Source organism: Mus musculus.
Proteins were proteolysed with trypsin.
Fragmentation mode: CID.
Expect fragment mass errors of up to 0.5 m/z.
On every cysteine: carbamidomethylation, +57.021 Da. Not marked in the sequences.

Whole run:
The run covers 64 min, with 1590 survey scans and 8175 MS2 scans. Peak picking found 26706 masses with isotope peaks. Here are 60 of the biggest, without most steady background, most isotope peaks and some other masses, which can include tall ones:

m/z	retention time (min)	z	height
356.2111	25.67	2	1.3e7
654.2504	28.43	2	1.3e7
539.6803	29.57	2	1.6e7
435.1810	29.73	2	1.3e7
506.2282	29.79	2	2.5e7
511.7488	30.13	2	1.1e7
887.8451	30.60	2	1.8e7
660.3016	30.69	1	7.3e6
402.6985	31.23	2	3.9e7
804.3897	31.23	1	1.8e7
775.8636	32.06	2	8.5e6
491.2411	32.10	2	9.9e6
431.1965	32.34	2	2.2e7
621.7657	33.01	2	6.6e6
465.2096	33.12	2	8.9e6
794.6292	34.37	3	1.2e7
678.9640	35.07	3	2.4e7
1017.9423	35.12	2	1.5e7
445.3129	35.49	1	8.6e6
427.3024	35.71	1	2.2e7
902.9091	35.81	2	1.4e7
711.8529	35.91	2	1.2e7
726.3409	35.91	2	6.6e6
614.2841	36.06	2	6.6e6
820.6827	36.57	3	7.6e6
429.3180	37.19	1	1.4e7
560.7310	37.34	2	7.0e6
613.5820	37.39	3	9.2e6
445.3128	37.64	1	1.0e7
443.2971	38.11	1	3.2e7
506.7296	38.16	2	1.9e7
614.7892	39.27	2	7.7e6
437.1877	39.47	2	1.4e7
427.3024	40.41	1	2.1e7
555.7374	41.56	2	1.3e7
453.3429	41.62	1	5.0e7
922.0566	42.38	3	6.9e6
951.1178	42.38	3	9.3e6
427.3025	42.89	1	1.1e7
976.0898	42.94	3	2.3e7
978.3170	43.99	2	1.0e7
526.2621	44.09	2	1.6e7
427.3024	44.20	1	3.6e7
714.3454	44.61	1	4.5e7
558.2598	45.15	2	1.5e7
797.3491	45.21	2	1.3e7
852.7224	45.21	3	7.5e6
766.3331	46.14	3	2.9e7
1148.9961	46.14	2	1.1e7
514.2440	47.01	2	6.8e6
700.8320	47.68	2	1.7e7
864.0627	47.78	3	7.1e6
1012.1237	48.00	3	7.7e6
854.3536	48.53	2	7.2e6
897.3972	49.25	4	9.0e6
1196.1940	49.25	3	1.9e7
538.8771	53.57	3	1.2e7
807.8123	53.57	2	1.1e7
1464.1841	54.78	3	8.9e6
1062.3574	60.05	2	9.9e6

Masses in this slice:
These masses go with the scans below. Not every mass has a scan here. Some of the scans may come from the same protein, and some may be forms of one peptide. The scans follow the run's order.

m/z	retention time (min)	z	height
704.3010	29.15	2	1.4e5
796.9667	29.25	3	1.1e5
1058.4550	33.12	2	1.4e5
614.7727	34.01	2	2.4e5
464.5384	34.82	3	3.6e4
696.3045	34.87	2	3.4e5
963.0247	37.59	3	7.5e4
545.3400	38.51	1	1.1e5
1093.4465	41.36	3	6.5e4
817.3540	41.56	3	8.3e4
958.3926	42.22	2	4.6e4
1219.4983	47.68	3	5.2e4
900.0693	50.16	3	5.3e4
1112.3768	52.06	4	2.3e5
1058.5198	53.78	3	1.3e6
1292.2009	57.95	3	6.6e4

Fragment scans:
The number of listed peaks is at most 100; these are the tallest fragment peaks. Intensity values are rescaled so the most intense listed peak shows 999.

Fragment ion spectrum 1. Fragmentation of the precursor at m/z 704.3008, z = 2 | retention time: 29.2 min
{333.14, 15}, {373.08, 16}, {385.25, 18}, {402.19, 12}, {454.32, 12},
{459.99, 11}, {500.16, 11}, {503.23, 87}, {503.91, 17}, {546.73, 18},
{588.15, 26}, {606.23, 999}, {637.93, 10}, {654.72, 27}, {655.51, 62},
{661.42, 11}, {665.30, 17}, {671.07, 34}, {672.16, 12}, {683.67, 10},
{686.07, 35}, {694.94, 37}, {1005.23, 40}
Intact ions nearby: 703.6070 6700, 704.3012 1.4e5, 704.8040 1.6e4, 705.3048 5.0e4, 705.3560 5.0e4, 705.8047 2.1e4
Peptide call: TDVSPPS(+79.97)PQM(+15.99)PR, probability 0.90
Protein: Calmodulin-regulated spectrin-associated protein 1 (Camsap1, A2AHC3)
Annotated peaks:
- 503.23: y8 2+
- 1005.23: y8

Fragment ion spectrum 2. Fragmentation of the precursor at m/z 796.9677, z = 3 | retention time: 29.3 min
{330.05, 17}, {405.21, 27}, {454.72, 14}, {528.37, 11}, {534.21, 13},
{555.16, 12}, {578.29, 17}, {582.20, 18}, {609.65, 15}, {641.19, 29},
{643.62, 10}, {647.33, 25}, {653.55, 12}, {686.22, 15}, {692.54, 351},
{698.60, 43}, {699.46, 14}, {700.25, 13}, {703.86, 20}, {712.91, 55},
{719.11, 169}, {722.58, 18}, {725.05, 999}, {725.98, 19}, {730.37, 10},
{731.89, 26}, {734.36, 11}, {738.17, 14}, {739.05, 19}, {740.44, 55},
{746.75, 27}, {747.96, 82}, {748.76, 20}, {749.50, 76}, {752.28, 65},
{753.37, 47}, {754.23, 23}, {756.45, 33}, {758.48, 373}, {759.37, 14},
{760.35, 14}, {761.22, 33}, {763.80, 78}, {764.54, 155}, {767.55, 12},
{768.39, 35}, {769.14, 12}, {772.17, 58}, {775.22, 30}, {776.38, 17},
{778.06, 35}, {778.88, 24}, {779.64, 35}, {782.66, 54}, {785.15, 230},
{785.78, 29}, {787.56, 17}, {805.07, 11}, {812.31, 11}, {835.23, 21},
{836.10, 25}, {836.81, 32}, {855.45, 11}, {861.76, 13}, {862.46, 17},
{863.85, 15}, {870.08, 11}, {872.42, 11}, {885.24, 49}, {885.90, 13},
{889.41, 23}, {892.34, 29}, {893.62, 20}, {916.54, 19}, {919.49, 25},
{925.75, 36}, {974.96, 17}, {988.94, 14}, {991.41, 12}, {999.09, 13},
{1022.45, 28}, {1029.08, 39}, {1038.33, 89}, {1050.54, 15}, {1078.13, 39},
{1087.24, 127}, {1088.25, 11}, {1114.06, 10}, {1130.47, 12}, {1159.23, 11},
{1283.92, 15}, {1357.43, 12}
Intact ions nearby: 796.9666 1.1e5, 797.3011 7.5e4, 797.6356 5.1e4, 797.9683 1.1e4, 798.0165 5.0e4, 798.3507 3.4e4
Peptide call: DTPPQGEES(+79.97)HS(+79.97)GDGSTLETER, probability 0.55; alternatively DT(+79.97)PPQGEES(+79.97)HSGDGSTLETER, probability 0.20; alternatively DT(+79.97)PPQGEESHS(+79.97)GDGSTLETER, probability 0.20
Protein: Condensin complex subunit 2 (Ncaph, Q8C156)
Annotated peaks (top candidate):
- 405.21: y3
- 647.33: y5
- 692.54: y18 3+ or y19-H3PO4 3+
- 719.11: y19-H2O 3+ or y13-H3PO4 2+
- 725.05: y19 3+
- 749.50: b13 2+
- 758.48: y20 3+
- 764.54: precursor-H3PO4 3+
- 768.39: y13 2+
- 772.17: b15-H3PO4 2+
- 835.23: y7
- 892.34: y8
- 925.75: y16 2+
- 1038.33: y18 2+
- 1087.24: y19 2+

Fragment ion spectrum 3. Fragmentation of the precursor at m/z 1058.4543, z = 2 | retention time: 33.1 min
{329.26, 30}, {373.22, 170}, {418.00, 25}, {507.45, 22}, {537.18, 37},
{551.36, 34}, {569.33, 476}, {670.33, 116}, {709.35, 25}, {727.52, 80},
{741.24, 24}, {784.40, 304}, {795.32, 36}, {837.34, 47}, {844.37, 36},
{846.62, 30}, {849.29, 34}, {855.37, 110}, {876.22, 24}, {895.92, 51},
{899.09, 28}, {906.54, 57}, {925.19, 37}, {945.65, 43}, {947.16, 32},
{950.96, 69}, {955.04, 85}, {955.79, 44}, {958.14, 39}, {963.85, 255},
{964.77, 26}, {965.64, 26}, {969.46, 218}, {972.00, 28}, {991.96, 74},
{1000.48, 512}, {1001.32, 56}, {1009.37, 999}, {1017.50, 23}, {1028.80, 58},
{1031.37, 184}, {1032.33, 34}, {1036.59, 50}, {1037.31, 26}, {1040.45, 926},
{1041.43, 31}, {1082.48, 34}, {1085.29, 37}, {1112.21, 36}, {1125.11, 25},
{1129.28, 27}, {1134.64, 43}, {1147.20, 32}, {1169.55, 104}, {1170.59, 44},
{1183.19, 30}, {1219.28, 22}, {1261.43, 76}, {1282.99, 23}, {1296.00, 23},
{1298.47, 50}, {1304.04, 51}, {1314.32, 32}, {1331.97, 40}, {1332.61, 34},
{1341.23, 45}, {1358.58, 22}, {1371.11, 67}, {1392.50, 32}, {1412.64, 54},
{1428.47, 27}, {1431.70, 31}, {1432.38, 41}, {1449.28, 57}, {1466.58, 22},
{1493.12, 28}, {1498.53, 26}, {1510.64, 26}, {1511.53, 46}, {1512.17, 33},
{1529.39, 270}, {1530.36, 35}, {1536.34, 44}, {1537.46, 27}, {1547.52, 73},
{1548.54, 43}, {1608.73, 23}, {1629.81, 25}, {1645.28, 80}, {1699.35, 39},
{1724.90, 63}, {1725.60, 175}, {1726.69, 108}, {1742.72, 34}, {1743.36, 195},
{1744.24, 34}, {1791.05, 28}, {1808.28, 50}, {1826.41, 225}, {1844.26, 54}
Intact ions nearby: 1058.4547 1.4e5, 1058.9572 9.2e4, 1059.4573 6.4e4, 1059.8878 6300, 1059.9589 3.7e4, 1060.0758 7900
Peptide call: TSSTCS(+79.97)NESLNAGGTPVTPR, probability 0.70; alternatively TSS(+79.97)TCSNESLNAGGTPVTPR, probability 0.10; alternatively TSST(+79.97)CSNESLNAGGTPVTPR, probability 0.05; alternatively TS(+79.97)STCSNESLNAGGTPVTPR, probability 0.05
Protein: TBC1 domain family member 4 (Tbc1d4, Q8BYJ6)
Annotated peaks (top candidate):
- 373.22: y3
- 537.18: b5
- 551.36: y5-H2O
- 569.33: y5
- 670.33: y6
- 709.35: y7-H2O
- 727.52: y7
- 784.40: y8
- 837.34: y9-H2O
- 849.29: b8-H3PO4
- 855.37: y9
- 947.16: b8
- 969.46: y10
- 1009.37: precursor-H3PO4 2+
- 1082.48: y11
- 1129.28: b10-H2O
- 1169.55: y12
- 1170.59: y12 isotope
- 1261.43: b11
- 1412.64: y14
- 1428.47: b14-H2O
- 1529.39: b15-H2O
- 1530.36: b15-H2O isotope
- 1547.52: b15
- 1548.54: b15 isotope
- 1725.60: b17-H2O
- 1726.69: b17-H2O isotope
- 1742.72: y17-H3PO4

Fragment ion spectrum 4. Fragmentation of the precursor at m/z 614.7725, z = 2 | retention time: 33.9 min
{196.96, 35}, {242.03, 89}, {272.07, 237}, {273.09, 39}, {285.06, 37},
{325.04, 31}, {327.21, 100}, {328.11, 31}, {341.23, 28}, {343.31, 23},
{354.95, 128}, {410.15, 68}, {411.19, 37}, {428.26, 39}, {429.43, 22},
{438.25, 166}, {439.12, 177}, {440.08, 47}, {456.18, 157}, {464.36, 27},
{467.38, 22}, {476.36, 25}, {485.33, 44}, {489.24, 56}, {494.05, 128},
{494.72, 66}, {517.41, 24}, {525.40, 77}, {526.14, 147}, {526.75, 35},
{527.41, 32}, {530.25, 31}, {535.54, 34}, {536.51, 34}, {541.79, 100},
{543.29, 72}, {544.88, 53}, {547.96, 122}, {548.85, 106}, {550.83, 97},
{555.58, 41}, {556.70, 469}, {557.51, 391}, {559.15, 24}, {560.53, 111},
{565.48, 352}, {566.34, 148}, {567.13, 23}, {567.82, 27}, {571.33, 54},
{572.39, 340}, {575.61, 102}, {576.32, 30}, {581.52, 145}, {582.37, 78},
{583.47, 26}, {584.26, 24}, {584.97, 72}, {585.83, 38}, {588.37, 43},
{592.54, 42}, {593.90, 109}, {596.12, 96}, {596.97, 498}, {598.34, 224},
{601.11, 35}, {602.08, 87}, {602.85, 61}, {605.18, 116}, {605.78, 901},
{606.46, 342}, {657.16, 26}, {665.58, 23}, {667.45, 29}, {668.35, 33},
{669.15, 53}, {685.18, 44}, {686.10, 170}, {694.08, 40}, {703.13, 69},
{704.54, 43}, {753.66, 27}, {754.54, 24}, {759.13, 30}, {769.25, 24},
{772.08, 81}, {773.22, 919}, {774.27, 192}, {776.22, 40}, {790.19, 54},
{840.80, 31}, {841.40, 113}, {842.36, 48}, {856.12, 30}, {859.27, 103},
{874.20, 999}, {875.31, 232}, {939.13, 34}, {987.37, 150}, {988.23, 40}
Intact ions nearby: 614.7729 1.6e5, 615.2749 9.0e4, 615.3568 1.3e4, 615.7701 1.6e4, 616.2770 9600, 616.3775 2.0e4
Peptide call: AGLLTSCSS(+79.97)PR, probability 0.98
Protein: Breast cancer type 1 susceptibility protein homolog (Brca1, P48754)
Annotated peaks:
- 242.03: b3
- 272.07: y2
- 327.21: a4
- 341.23: y3-H3PO4
- 438.25: b5-H2O
- 439.12: y3
- 440.08: y3 isotope
- 456.18: b5
- 494.05: y8 2+
- 526.14: y4
- 541.79: y9-H2O 2+
- 543.29: b6
- 550.83: y9 2+
- 565.48: precursor-H3PO4 2+
- 605.78: precursor-H2O 2+
- 669.15: y5-NH3
- 685.18: b7-H2O
- 686.10: y5
- 773.22: y6
- 774.27: y6 isotope
- 776.22: y7-H3PO4
- 790.19: b8
- 859.27: b9-H3PO4
- 874.20: y7
- 875.31: y7 isotope
- 987.37: y8
- 988.23: y8 isotope

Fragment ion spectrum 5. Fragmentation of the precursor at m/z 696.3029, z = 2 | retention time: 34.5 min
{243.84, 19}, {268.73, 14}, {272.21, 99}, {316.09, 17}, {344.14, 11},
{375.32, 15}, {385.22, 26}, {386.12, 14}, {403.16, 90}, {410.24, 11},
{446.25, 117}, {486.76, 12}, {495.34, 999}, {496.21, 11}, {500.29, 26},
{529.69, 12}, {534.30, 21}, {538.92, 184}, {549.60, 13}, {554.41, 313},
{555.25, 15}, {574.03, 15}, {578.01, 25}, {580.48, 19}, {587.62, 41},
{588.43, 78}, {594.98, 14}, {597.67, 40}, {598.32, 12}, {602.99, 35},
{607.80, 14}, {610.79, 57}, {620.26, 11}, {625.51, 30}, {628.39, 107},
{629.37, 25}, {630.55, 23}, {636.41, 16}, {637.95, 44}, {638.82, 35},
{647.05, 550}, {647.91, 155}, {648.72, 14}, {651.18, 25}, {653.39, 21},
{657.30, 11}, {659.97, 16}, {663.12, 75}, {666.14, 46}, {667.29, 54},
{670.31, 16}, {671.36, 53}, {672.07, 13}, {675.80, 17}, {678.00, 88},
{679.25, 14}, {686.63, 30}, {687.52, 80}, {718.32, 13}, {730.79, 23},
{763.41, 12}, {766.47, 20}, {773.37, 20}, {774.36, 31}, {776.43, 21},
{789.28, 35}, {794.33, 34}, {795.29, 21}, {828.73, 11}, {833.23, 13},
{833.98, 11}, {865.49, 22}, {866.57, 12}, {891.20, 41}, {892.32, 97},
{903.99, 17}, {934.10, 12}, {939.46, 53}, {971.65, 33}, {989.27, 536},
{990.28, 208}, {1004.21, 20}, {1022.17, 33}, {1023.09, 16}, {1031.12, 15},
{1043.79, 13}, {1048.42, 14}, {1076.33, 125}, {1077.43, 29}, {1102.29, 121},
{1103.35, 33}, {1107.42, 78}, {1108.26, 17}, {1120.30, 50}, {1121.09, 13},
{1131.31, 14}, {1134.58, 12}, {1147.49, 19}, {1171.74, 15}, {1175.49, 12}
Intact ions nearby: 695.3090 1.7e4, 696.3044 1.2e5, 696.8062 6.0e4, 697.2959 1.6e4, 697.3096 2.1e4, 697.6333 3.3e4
Peptide call: TDVSPPS(+79.97)PQMPR, probability 0.99
Protein: Calmodulin-regulated spectrin-associated protein 1 (Camsap1, A2AHC3)
Annotated peaks:
- 272.21: y2
- 403.16: b4 or y3
- 446.25: y8-H3PO4 2+
- 495.34: y8 2+
- 500.29: b5
- 538.92: y9 2+
- 588.43: y10 2+
- 628.39: y5
- 629.37: y5 isotope
- 647.05: precursor-H3PO4 2+
- 666.14: b7-H3PO4
- 794.33: y7-H3PO4
- 892.32: y7
- 989.27: y8 or b9
- 1076.33: y9
- 1102.29: b10-H2O
- 1120.30: b10

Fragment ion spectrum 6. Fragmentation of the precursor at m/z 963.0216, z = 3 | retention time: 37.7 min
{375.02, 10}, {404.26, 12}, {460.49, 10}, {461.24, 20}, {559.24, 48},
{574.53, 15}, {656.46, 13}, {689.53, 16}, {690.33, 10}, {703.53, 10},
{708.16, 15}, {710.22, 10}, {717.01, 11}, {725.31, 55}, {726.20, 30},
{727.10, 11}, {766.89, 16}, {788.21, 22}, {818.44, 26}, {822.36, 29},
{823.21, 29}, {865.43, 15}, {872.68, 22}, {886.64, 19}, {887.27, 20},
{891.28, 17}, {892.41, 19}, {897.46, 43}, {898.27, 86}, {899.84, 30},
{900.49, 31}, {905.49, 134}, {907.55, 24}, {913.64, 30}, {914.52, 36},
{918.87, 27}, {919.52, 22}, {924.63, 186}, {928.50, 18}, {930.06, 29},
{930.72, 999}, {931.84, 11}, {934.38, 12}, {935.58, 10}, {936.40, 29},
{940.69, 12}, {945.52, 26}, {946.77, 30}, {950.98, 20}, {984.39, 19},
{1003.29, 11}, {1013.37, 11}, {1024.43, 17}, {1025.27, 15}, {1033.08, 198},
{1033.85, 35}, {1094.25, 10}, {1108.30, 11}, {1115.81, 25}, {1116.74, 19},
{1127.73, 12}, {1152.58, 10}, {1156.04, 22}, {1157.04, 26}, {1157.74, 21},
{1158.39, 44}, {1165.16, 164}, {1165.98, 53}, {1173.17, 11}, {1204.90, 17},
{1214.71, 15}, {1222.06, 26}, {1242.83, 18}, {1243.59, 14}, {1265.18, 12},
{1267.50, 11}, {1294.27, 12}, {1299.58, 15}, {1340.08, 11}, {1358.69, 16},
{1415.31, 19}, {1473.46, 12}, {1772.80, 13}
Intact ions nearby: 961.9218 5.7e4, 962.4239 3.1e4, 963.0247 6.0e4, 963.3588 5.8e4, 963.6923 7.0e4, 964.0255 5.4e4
Peptide call: (+42.01)-MDRNPS(+79.97)PPPPTCGS(+79.97)EDEEDLGGGDR, probability 0.98
Protein: Protein SAAL1 (Saal1, Q9D2C2)
Annotated peaks:
- 461.24: y5
- 559.24: b4
- 725.31: b6-H3PO4
- 726.20: b6-H3PO4 isotope
- 788.21: y14 2+
- 818.44: y8
- 822.36: b7-H3PO4
- 905.49: y24 3+
- 913.64: b15 2+
- 919.52: b8-H3PO4
- 930.72: precursor-H3PO4 3+
- 1033.08: y19 2+
- 1156.04: y21-H2O 2+
- 1157.74: b19 2+
- 1165.16: y21 2+ or b20-H3PO4 2+

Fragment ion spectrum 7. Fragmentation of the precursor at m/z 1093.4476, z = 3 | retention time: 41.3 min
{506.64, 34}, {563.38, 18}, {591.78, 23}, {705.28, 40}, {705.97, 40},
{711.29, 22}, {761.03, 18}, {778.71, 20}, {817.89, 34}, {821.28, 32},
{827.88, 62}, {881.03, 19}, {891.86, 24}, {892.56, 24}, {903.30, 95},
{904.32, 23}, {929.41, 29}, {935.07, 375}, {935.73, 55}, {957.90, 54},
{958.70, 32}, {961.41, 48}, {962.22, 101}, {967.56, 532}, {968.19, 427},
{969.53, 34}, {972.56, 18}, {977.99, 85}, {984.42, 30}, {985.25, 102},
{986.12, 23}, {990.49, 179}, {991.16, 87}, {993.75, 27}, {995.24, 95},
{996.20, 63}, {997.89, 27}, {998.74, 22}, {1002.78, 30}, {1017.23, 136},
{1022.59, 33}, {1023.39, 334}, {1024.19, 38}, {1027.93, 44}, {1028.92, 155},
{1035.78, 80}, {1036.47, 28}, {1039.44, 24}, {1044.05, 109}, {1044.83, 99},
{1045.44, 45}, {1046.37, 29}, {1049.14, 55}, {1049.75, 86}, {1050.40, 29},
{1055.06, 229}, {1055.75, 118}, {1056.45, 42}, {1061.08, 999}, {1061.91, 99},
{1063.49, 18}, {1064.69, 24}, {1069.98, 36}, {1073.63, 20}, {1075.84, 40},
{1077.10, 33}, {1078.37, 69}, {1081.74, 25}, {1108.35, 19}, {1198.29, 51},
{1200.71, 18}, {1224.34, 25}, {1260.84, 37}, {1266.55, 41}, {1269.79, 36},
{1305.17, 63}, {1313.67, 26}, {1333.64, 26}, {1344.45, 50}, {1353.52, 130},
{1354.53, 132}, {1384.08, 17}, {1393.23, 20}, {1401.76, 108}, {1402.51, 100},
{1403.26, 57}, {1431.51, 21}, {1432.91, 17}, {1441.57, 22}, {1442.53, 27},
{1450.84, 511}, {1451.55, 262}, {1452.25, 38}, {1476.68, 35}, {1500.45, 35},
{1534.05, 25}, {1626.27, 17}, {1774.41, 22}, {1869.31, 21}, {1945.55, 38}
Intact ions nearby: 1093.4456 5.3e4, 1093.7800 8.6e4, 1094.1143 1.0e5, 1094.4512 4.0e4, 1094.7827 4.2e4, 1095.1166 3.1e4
Peptide call: NPS(+79.97)PPPPTCGS(+79.97)EDEEDLGGGDRIGSTVYSK, probability 0.50; alternatively NPS(+79.97)PPPPT(+79.97)CGSEDEEDLGGGDRIGSTVYSK, probability 0.30
Protein: Protein SAAL1 (Saal1, Q9D2C2), if the peptide is right
Annotated peaks (top candidate):
- 891.86: y17 2+
- 967.56: y27 3+
- 990.49: y28-H3PO4 3+
- 1017.23: y28-H2O 3+
- 1023.39: y28 3+
- 1055.75: y29 3+
- 1061.08: precursor-H3PO4 3+
- 1077.10: y21-H3PO4 2+
- 1353.52: y25 2+ or a12
- 1401.76: y27-H3PO4 2+
- 1450.84: y27 2+

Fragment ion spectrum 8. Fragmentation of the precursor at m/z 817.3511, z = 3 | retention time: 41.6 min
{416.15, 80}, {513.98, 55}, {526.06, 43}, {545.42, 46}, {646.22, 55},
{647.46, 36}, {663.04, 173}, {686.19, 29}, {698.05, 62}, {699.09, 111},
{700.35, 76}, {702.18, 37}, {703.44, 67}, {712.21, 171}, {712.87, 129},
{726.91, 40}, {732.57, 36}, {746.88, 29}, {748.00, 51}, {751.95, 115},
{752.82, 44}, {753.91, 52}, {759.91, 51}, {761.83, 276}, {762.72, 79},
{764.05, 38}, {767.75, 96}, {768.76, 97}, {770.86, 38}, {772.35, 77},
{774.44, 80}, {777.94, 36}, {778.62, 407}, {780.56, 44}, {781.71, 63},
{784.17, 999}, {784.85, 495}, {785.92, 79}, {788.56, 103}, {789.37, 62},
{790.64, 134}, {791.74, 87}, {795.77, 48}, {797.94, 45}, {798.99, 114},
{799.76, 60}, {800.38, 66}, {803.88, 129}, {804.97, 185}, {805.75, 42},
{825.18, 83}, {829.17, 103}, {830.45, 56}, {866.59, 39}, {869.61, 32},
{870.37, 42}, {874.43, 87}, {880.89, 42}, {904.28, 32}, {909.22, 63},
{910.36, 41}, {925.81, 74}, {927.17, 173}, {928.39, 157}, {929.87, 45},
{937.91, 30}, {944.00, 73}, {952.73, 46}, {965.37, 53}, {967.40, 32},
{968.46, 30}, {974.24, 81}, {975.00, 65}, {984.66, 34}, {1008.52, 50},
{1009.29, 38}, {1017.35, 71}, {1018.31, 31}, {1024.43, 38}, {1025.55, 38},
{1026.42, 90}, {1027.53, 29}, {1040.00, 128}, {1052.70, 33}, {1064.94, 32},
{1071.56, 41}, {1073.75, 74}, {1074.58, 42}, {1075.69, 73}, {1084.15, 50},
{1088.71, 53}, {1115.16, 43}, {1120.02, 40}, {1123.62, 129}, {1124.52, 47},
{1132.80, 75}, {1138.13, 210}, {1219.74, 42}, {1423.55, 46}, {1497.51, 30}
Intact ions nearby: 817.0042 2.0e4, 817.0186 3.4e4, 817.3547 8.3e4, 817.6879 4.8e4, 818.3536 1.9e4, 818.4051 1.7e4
Peptide call: LADAMAES(+79.97)PSRDVVGS(+79.97)GTELQR picked at isotope +1, probability 0.55; alternatively LADAMAESPS(+79.97)RDVVGS(+79.97)GTELQR picked at isotope +1, probability 0.40
Protein: BCAS3 microtubule associated cell migration factor (Bcas3, Q8CCN5)
Annotated peaks (top candidate):
- 416.15: y3
- 646.22: y5
- 663.04: b12 2+
- 699.09: y12 2+
- 702.18: b7
- 712.21: b13 2+
- 761.83: b14 2+
- 772.35: y7-H3PO4
- 784.17: precursor-H3PO4 3+
- 790.64: b15 2+
- 825.18: b16-H3PO4 2+
- 870.37: y7
- 927.17: y8
- 974.24: y17 2+
- 1026.42: y9
- 1040.00: y18 2+
- 1138.13: b21 2+
- 1423.55: b13

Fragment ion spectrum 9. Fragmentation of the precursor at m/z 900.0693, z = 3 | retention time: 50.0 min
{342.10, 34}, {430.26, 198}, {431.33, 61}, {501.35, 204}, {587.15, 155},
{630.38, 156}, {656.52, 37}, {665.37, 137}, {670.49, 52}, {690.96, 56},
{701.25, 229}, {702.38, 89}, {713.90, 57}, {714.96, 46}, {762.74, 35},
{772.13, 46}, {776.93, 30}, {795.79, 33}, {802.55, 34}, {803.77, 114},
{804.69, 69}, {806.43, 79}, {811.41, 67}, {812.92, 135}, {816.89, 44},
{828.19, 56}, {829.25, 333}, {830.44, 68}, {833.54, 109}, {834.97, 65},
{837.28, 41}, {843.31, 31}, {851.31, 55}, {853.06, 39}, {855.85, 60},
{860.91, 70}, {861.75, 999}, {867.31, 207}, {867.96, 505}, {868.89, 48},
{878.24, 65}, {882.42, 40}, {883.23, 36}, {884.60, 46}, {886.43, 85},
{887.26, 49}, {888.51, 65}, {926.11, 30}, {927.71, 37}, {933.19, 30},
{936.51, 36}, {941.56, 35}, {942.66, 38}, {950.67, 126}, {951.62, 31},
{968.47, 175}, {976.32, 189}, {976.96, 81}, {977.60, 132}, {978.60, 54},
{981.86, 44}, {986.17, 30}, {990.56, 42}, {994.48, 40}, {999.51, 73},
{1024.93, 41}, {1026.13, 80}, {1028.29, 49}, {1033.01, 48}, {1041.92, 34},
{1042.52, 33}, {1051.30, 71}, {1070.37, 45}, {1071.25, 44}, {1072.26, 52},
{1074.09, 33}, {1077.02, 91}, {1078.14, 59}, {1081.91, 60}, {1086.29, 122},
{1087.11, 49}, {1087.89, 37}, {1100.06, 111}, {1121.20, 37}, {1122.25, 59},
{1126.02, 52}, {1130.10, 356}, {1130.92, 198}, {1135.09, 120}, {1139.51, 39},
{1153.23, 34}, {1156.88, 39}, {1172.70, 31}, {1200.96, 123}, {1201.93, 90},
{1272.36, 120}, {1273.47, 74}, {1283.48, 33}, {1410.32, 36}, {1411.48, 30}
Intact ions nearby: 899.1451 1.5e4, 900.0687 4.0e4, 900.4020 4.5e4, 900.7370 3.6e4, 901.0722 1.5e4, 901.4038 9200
Peptide call: S(+79.97)NSAPLIHGLSDSS(+79.97)PVFQAEAPSAR, probability 0.50; alternatively SNS(+79.97)APLIHGLSDSS(+79.97)PVFQAEAPSAR, probability 0.35; alternatively S(+79.97)NSAPLIHGLSDS(+79.97)SPVFQAEAPSAR, probability 0.05
Protein: P2R1A-PPP2R2A-interacting phosphatase regulator 1 (Pabir1, Q9DB52)
Annotated peaks (top candidate):
- 342.10: b4-H3PO4
- 430.26: y4 or b9-H3PO4 2+
- 501.35: y5
- 630.38: y6
- 701.25: y7
- 702.38: y7 isotope
- 713.90: y13 2+
- 803.77: b15-NH3 2+ or b15-H2O 2+
- 829.25: y8
- 830.44: y8 isotope
- 861.75: b16 2+
- 867.31: precursor-H3PO4 3+
- 886.43: b17-H3PO4 2+
- 950.67: b18-H3PO4 2+
- 968.47: y18 2+
- 976.32: y9
- 1024.93: y19 2+
- 1070.37: b10
- 1086.29: b21-H3PO4 2+
- 1130.10: y21 2+
- 1135.09: b21 2+
- 1272.36: b12
- 1273.47: b12 isotope

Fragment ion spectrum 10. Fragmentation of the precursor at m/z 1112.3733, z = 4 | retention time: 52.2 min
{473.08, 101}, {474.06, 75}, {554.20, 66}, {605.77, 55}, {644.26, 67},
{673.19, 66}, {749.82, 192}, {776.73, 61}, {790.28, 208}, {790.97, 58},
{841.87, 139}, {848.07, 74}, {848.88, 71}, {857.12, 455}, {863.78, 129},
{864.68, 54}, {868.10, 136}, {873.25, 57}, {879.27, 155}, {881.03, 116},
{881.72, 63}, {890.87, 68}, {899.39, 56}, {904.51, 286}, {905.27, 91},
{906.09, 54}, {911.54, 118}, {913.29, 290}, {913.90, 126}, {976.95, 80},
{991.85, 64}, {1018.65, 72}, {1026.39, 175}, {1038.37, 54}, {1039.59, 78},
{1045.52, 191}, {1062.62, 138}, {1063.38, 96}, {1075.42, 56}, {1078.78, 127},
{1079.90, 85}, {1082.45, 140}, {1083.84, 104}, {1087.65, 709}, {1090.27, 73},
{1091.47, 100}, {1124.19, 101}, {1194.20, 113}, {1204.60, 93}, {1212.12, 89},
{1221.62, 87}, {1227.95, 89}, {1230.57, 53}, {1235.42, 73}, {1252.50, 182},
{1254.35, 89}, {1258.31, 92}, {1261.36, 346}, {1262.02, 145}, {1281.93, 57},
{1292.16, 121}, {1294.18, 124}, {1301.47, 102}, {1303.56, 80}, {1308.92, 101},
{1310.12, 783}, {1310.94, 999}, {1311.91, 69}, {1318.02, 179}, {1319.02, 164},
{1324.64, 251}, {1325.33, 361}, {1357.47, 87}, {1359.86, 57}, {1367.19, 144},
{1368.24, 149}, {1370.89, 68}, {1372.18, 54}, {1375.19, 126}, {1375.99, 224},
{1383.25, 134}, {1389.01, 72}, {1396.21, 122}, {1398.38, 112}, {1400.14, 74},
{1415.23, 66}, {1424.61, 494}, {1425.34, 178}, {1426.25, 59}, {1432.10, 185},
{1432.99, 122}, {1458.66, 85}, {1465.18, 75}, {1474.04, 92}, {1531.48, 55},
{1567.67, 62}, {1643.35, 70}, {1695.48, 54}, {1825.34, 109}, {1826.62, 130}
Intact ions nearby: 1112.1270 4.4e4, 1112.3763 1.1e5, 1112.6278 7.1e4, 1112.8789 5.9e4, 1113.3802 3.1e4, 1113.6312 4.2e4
Peptide call: no peptide assigned

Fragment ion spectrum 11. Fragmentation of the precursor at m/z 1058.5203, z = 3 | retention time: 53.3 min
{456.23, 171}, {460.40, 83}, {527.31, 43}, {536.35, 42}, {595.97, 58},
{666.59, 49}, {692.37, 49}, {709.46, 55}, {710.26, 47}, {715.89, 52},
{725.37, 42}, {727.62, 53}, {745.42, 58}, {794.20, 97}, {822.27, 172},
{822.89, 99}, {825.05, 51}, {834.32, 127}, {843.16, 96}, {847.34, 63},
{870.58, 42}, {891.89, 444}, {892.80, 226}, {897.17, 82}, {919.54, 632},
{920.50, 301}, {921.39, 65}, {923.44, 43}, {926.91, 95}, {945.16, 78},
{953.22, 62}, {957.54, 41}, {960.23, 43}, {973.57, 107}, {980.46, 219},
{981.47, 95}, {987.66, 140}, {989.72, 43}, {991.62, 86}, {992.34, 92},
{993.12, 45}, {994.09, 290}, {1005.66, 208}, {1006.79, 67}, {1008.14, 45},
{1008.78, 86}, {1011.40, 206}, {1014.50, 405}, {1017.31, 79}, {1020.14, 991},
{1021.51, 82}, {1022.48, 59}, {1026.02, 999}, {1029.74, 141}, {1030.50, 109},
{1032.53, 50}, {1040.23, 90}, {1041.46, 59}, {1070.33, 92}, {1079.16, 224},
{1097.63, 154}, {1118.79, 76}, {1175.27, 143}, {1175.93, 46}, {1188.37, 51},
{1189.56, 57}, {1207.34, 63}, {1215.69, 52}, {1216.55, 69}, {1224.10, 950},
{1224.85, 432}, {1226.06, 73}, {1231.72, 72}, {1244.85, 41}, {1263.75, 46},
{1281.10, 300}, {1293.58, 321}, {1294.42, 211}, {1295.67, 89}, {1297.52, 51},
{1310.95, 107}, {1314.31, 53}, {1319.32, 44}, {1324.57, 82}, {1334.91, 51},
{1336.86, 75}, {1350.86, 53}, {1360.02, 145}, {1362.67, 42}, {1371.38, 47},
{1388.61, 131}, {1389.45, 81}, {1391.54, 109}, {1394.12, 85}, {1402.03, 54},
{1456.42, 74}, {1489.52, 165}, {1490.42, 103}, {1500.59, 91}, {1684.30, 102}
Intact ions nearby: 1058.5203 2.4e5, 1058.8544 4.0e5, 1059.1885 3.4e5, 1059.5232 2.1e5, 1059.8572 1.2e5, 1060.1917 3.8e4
Peptide call: LSGINEIPRPFS(+79.97)PPVTSNTS(+79.97)PPPTAPLAR, probability 0.65; alternatively LSGINEIPRPFS(+79.97)PPVTSNT(+79.97)SPPPTAPLAR, probability 0.25; alternatively LSGINEIPRPFS(+79.97)PPVTS(+79.97)NTSPPPTAPLAR, probability 0.05
Protein: F-BAR domain only protein 2 (Fcho2, Q3UQN2)
Annotated peaks (top candidate):
- 456.23: y4
- 460.40: y9 2+
- 527.31: y5
- 725.37: y7
- 794.20: b15-H3PO4 2+ or y16-H3PO4 2+
- 822.27: y8
- 891.89: y17 2+
- 897.17: y24 3+
- 919.54: y9
- 920.50: y9 isotope
- 945.16: b18-H3PO4 2+
- 980.46: b9
- 981.47: b9 isotope
- 994.09: b18 2+
- 1026.02: precursor-H3PO4 3+
- 1079.16: b20-H3PO4 2+
- 1097.63: y20 2+
- 1175.27: y22-H3PO4 2+ or y21 2+
- 1224.10: y22 2+
- 1231.72: y23-H3PO4 2+
- 1281.10: y23 2+
- 1293.58: b12-H3PO4
- 1294.42: b12-H3PO4 isotope
- 1310.95: b25-H3PO4 2+
- 1324.57: b24 2+
- 1360.02: b25 2+
- 1388.61: y13
- 1389.45: y13 isotope
- 1391.54: b12
- 1402.03: y25 2+
- 1489.52: y14
- 1490.42: y14 isotope
- 1500.59: b28 2+

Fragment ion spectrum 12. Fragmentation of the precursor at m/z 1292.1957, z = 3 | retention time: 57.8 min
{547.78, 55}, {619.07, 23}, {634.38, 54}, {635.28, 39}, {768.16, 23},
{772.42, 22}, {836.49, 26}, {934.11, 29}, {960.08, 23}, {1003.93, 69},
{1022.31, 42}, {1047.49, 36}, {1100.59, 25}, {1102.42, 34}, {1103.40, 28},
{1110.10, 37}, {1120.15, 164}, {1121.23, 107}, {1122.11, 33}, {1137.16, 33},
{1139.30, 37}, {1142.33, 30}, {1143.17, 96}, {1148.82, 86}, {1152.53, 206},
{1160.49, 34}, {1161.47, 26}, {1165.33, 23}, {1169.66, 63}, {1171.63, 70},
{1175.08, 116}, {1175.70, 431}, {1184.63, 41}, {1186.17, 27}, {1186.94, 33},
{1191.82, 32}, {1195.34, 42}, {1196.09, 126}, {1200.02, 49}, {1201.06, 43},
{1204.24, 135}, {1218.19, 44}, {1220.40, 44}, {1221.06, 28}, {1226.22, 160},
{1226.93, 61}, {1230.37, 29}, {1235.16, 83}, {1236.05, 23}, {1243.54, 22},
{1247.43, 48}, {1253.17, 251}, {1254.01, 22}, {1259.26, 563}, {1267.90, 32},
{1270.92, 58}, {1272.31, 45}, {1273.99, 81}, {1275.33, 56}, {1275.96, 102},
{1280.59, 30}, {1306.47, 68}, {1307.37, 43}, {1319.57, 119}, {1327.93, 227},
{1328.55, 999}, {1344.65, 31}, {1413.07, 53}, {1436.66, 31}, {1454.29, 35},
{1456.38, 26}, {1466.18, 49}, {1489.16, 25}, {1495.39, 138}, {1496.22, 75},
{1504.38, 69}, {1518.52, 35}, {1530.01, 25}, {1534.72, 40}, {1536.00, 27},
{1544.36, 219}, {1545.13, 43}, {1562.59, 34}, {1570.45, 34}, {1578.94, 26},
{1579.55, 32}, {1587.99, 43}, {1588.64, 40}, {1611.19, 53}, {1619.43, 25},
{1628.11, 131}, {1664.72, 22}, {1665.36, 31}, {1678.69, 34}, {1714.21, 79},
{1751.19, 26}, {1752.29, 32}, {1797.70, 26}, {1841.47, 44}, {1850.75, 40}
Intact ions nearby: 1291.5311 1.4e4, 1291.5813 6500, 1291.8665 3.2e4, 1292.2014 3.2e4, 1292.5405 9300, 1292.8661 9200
Peptide call: DFS(+79.97)PGDS(+79.97)PPGTPPASPLSSAWHAFPEEDSDSPQFR picked at isotope +2, probability 0.30; alternatively DFSPGDS(+79.97)PPGT(+79.97)PPASPLSSAWHAFPEEDSDSPQFR picked at isotope +2, probability 0.25; alternatively DFSPGDS(+79.97)PPGTPPAS(+79.97)PLSSAWHAFPEEDSDSPQFR picked at isotope +2, probability 0.10; alternatively DFS(+79.97)PGDSPPGT(+79.97)PPASPLSSAWHAFPEEDSDSPQFR picked at isotope +2, probability 0.10
Protein: TBC1 domain family member 4 (Tbc1d4, Q8BYJ6), if the peptide is right
Annotated peaks (top candidate):
- 634.38: y5
- 768.16: b7-H3PO4
- 836.49: y7
- 1148.82: y32 3+
- 1175.08: b22 2+
- 1204.24: y33 3+
- 1235.16: b24-H3PO4 2+
- 1253.17: y34 3+
- 1259.26: precursor-H3PO4 3+
- 1306.47: y11
- 1307.37: y11 isotope
- 1319.57: y24-NH3 2+ or y24-H2O 2+
- 1328.55: y24 2+
- 1495.39: y28-H2O 2+
- 1504.38: y28 2+
- 1562.59: b29 2+
- 1570.45: b15

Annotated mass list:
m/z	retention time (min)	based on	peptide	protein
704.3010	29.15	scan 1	TDVSPPS(+79.97)PQM(+15.99)PR	Camsap1
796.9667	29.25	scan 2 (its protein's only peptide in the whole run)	DTPPQGEES(+79.97)HS(+79.97)GDGSTLETER (site uncertain)	Ncaph (rests on one peptide)
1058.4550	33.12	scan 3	TSSTCS(+79.97)NESLNAGGTPVTPR (site uncertain)	Tbc1d4
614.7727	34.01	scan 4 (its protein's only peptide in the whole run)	AGLLTSCSS(+79.97)PR	Brca1 (rests on one peptide)
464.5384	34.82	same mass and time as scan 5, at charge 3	TDVSPPS(+79.97)PQMPR	Camsap1
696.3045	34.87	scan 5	TDVSPPS(+79.97)PQMPR	Camsap1
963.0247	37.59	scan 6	(+42.01)-MDRNPS(+79.97)PPPPTCGS(+79.97)EDEEDLGGGDR	Saal1
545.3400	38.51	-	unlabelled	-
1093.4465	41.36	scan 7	NPS(+79.97)PPPPTCGS(+79.97)EDEEDLGGGDRIGSTVYSK (uncertain)	Saal1, if the peptide is right
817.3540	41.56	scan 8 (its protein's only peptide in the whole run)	LADAMAES(+79.97)PSRDVVGS(+79.97)GTELQR picked at isotope +1 (site uncertain)	Bcas3 (rests on one peptide)
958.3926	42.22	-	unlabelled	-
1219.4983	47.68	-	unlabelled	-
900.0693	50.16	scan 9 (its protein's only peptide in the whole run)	S(+79.97)NSAPLIHGLSDSS(+79.97)PVFQAEAPSAR (site uncertain)	Pabir1 (rests on one peptide)
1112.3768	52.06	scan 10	unlabelled	-
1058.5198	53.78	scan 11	LSGINEIPRPFS(+79.97)PPVTSNTS(+79.97)PPPTAPLAR (site uncertain)	Fcho2
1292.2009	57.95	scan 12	DFS(+79.97)PGDS(+79.97)PPGTPPASPLSSAWHAFPEEDSDSPQFR picked at isotope +2 (only a guess)	Tbc1d4, if the peptide is right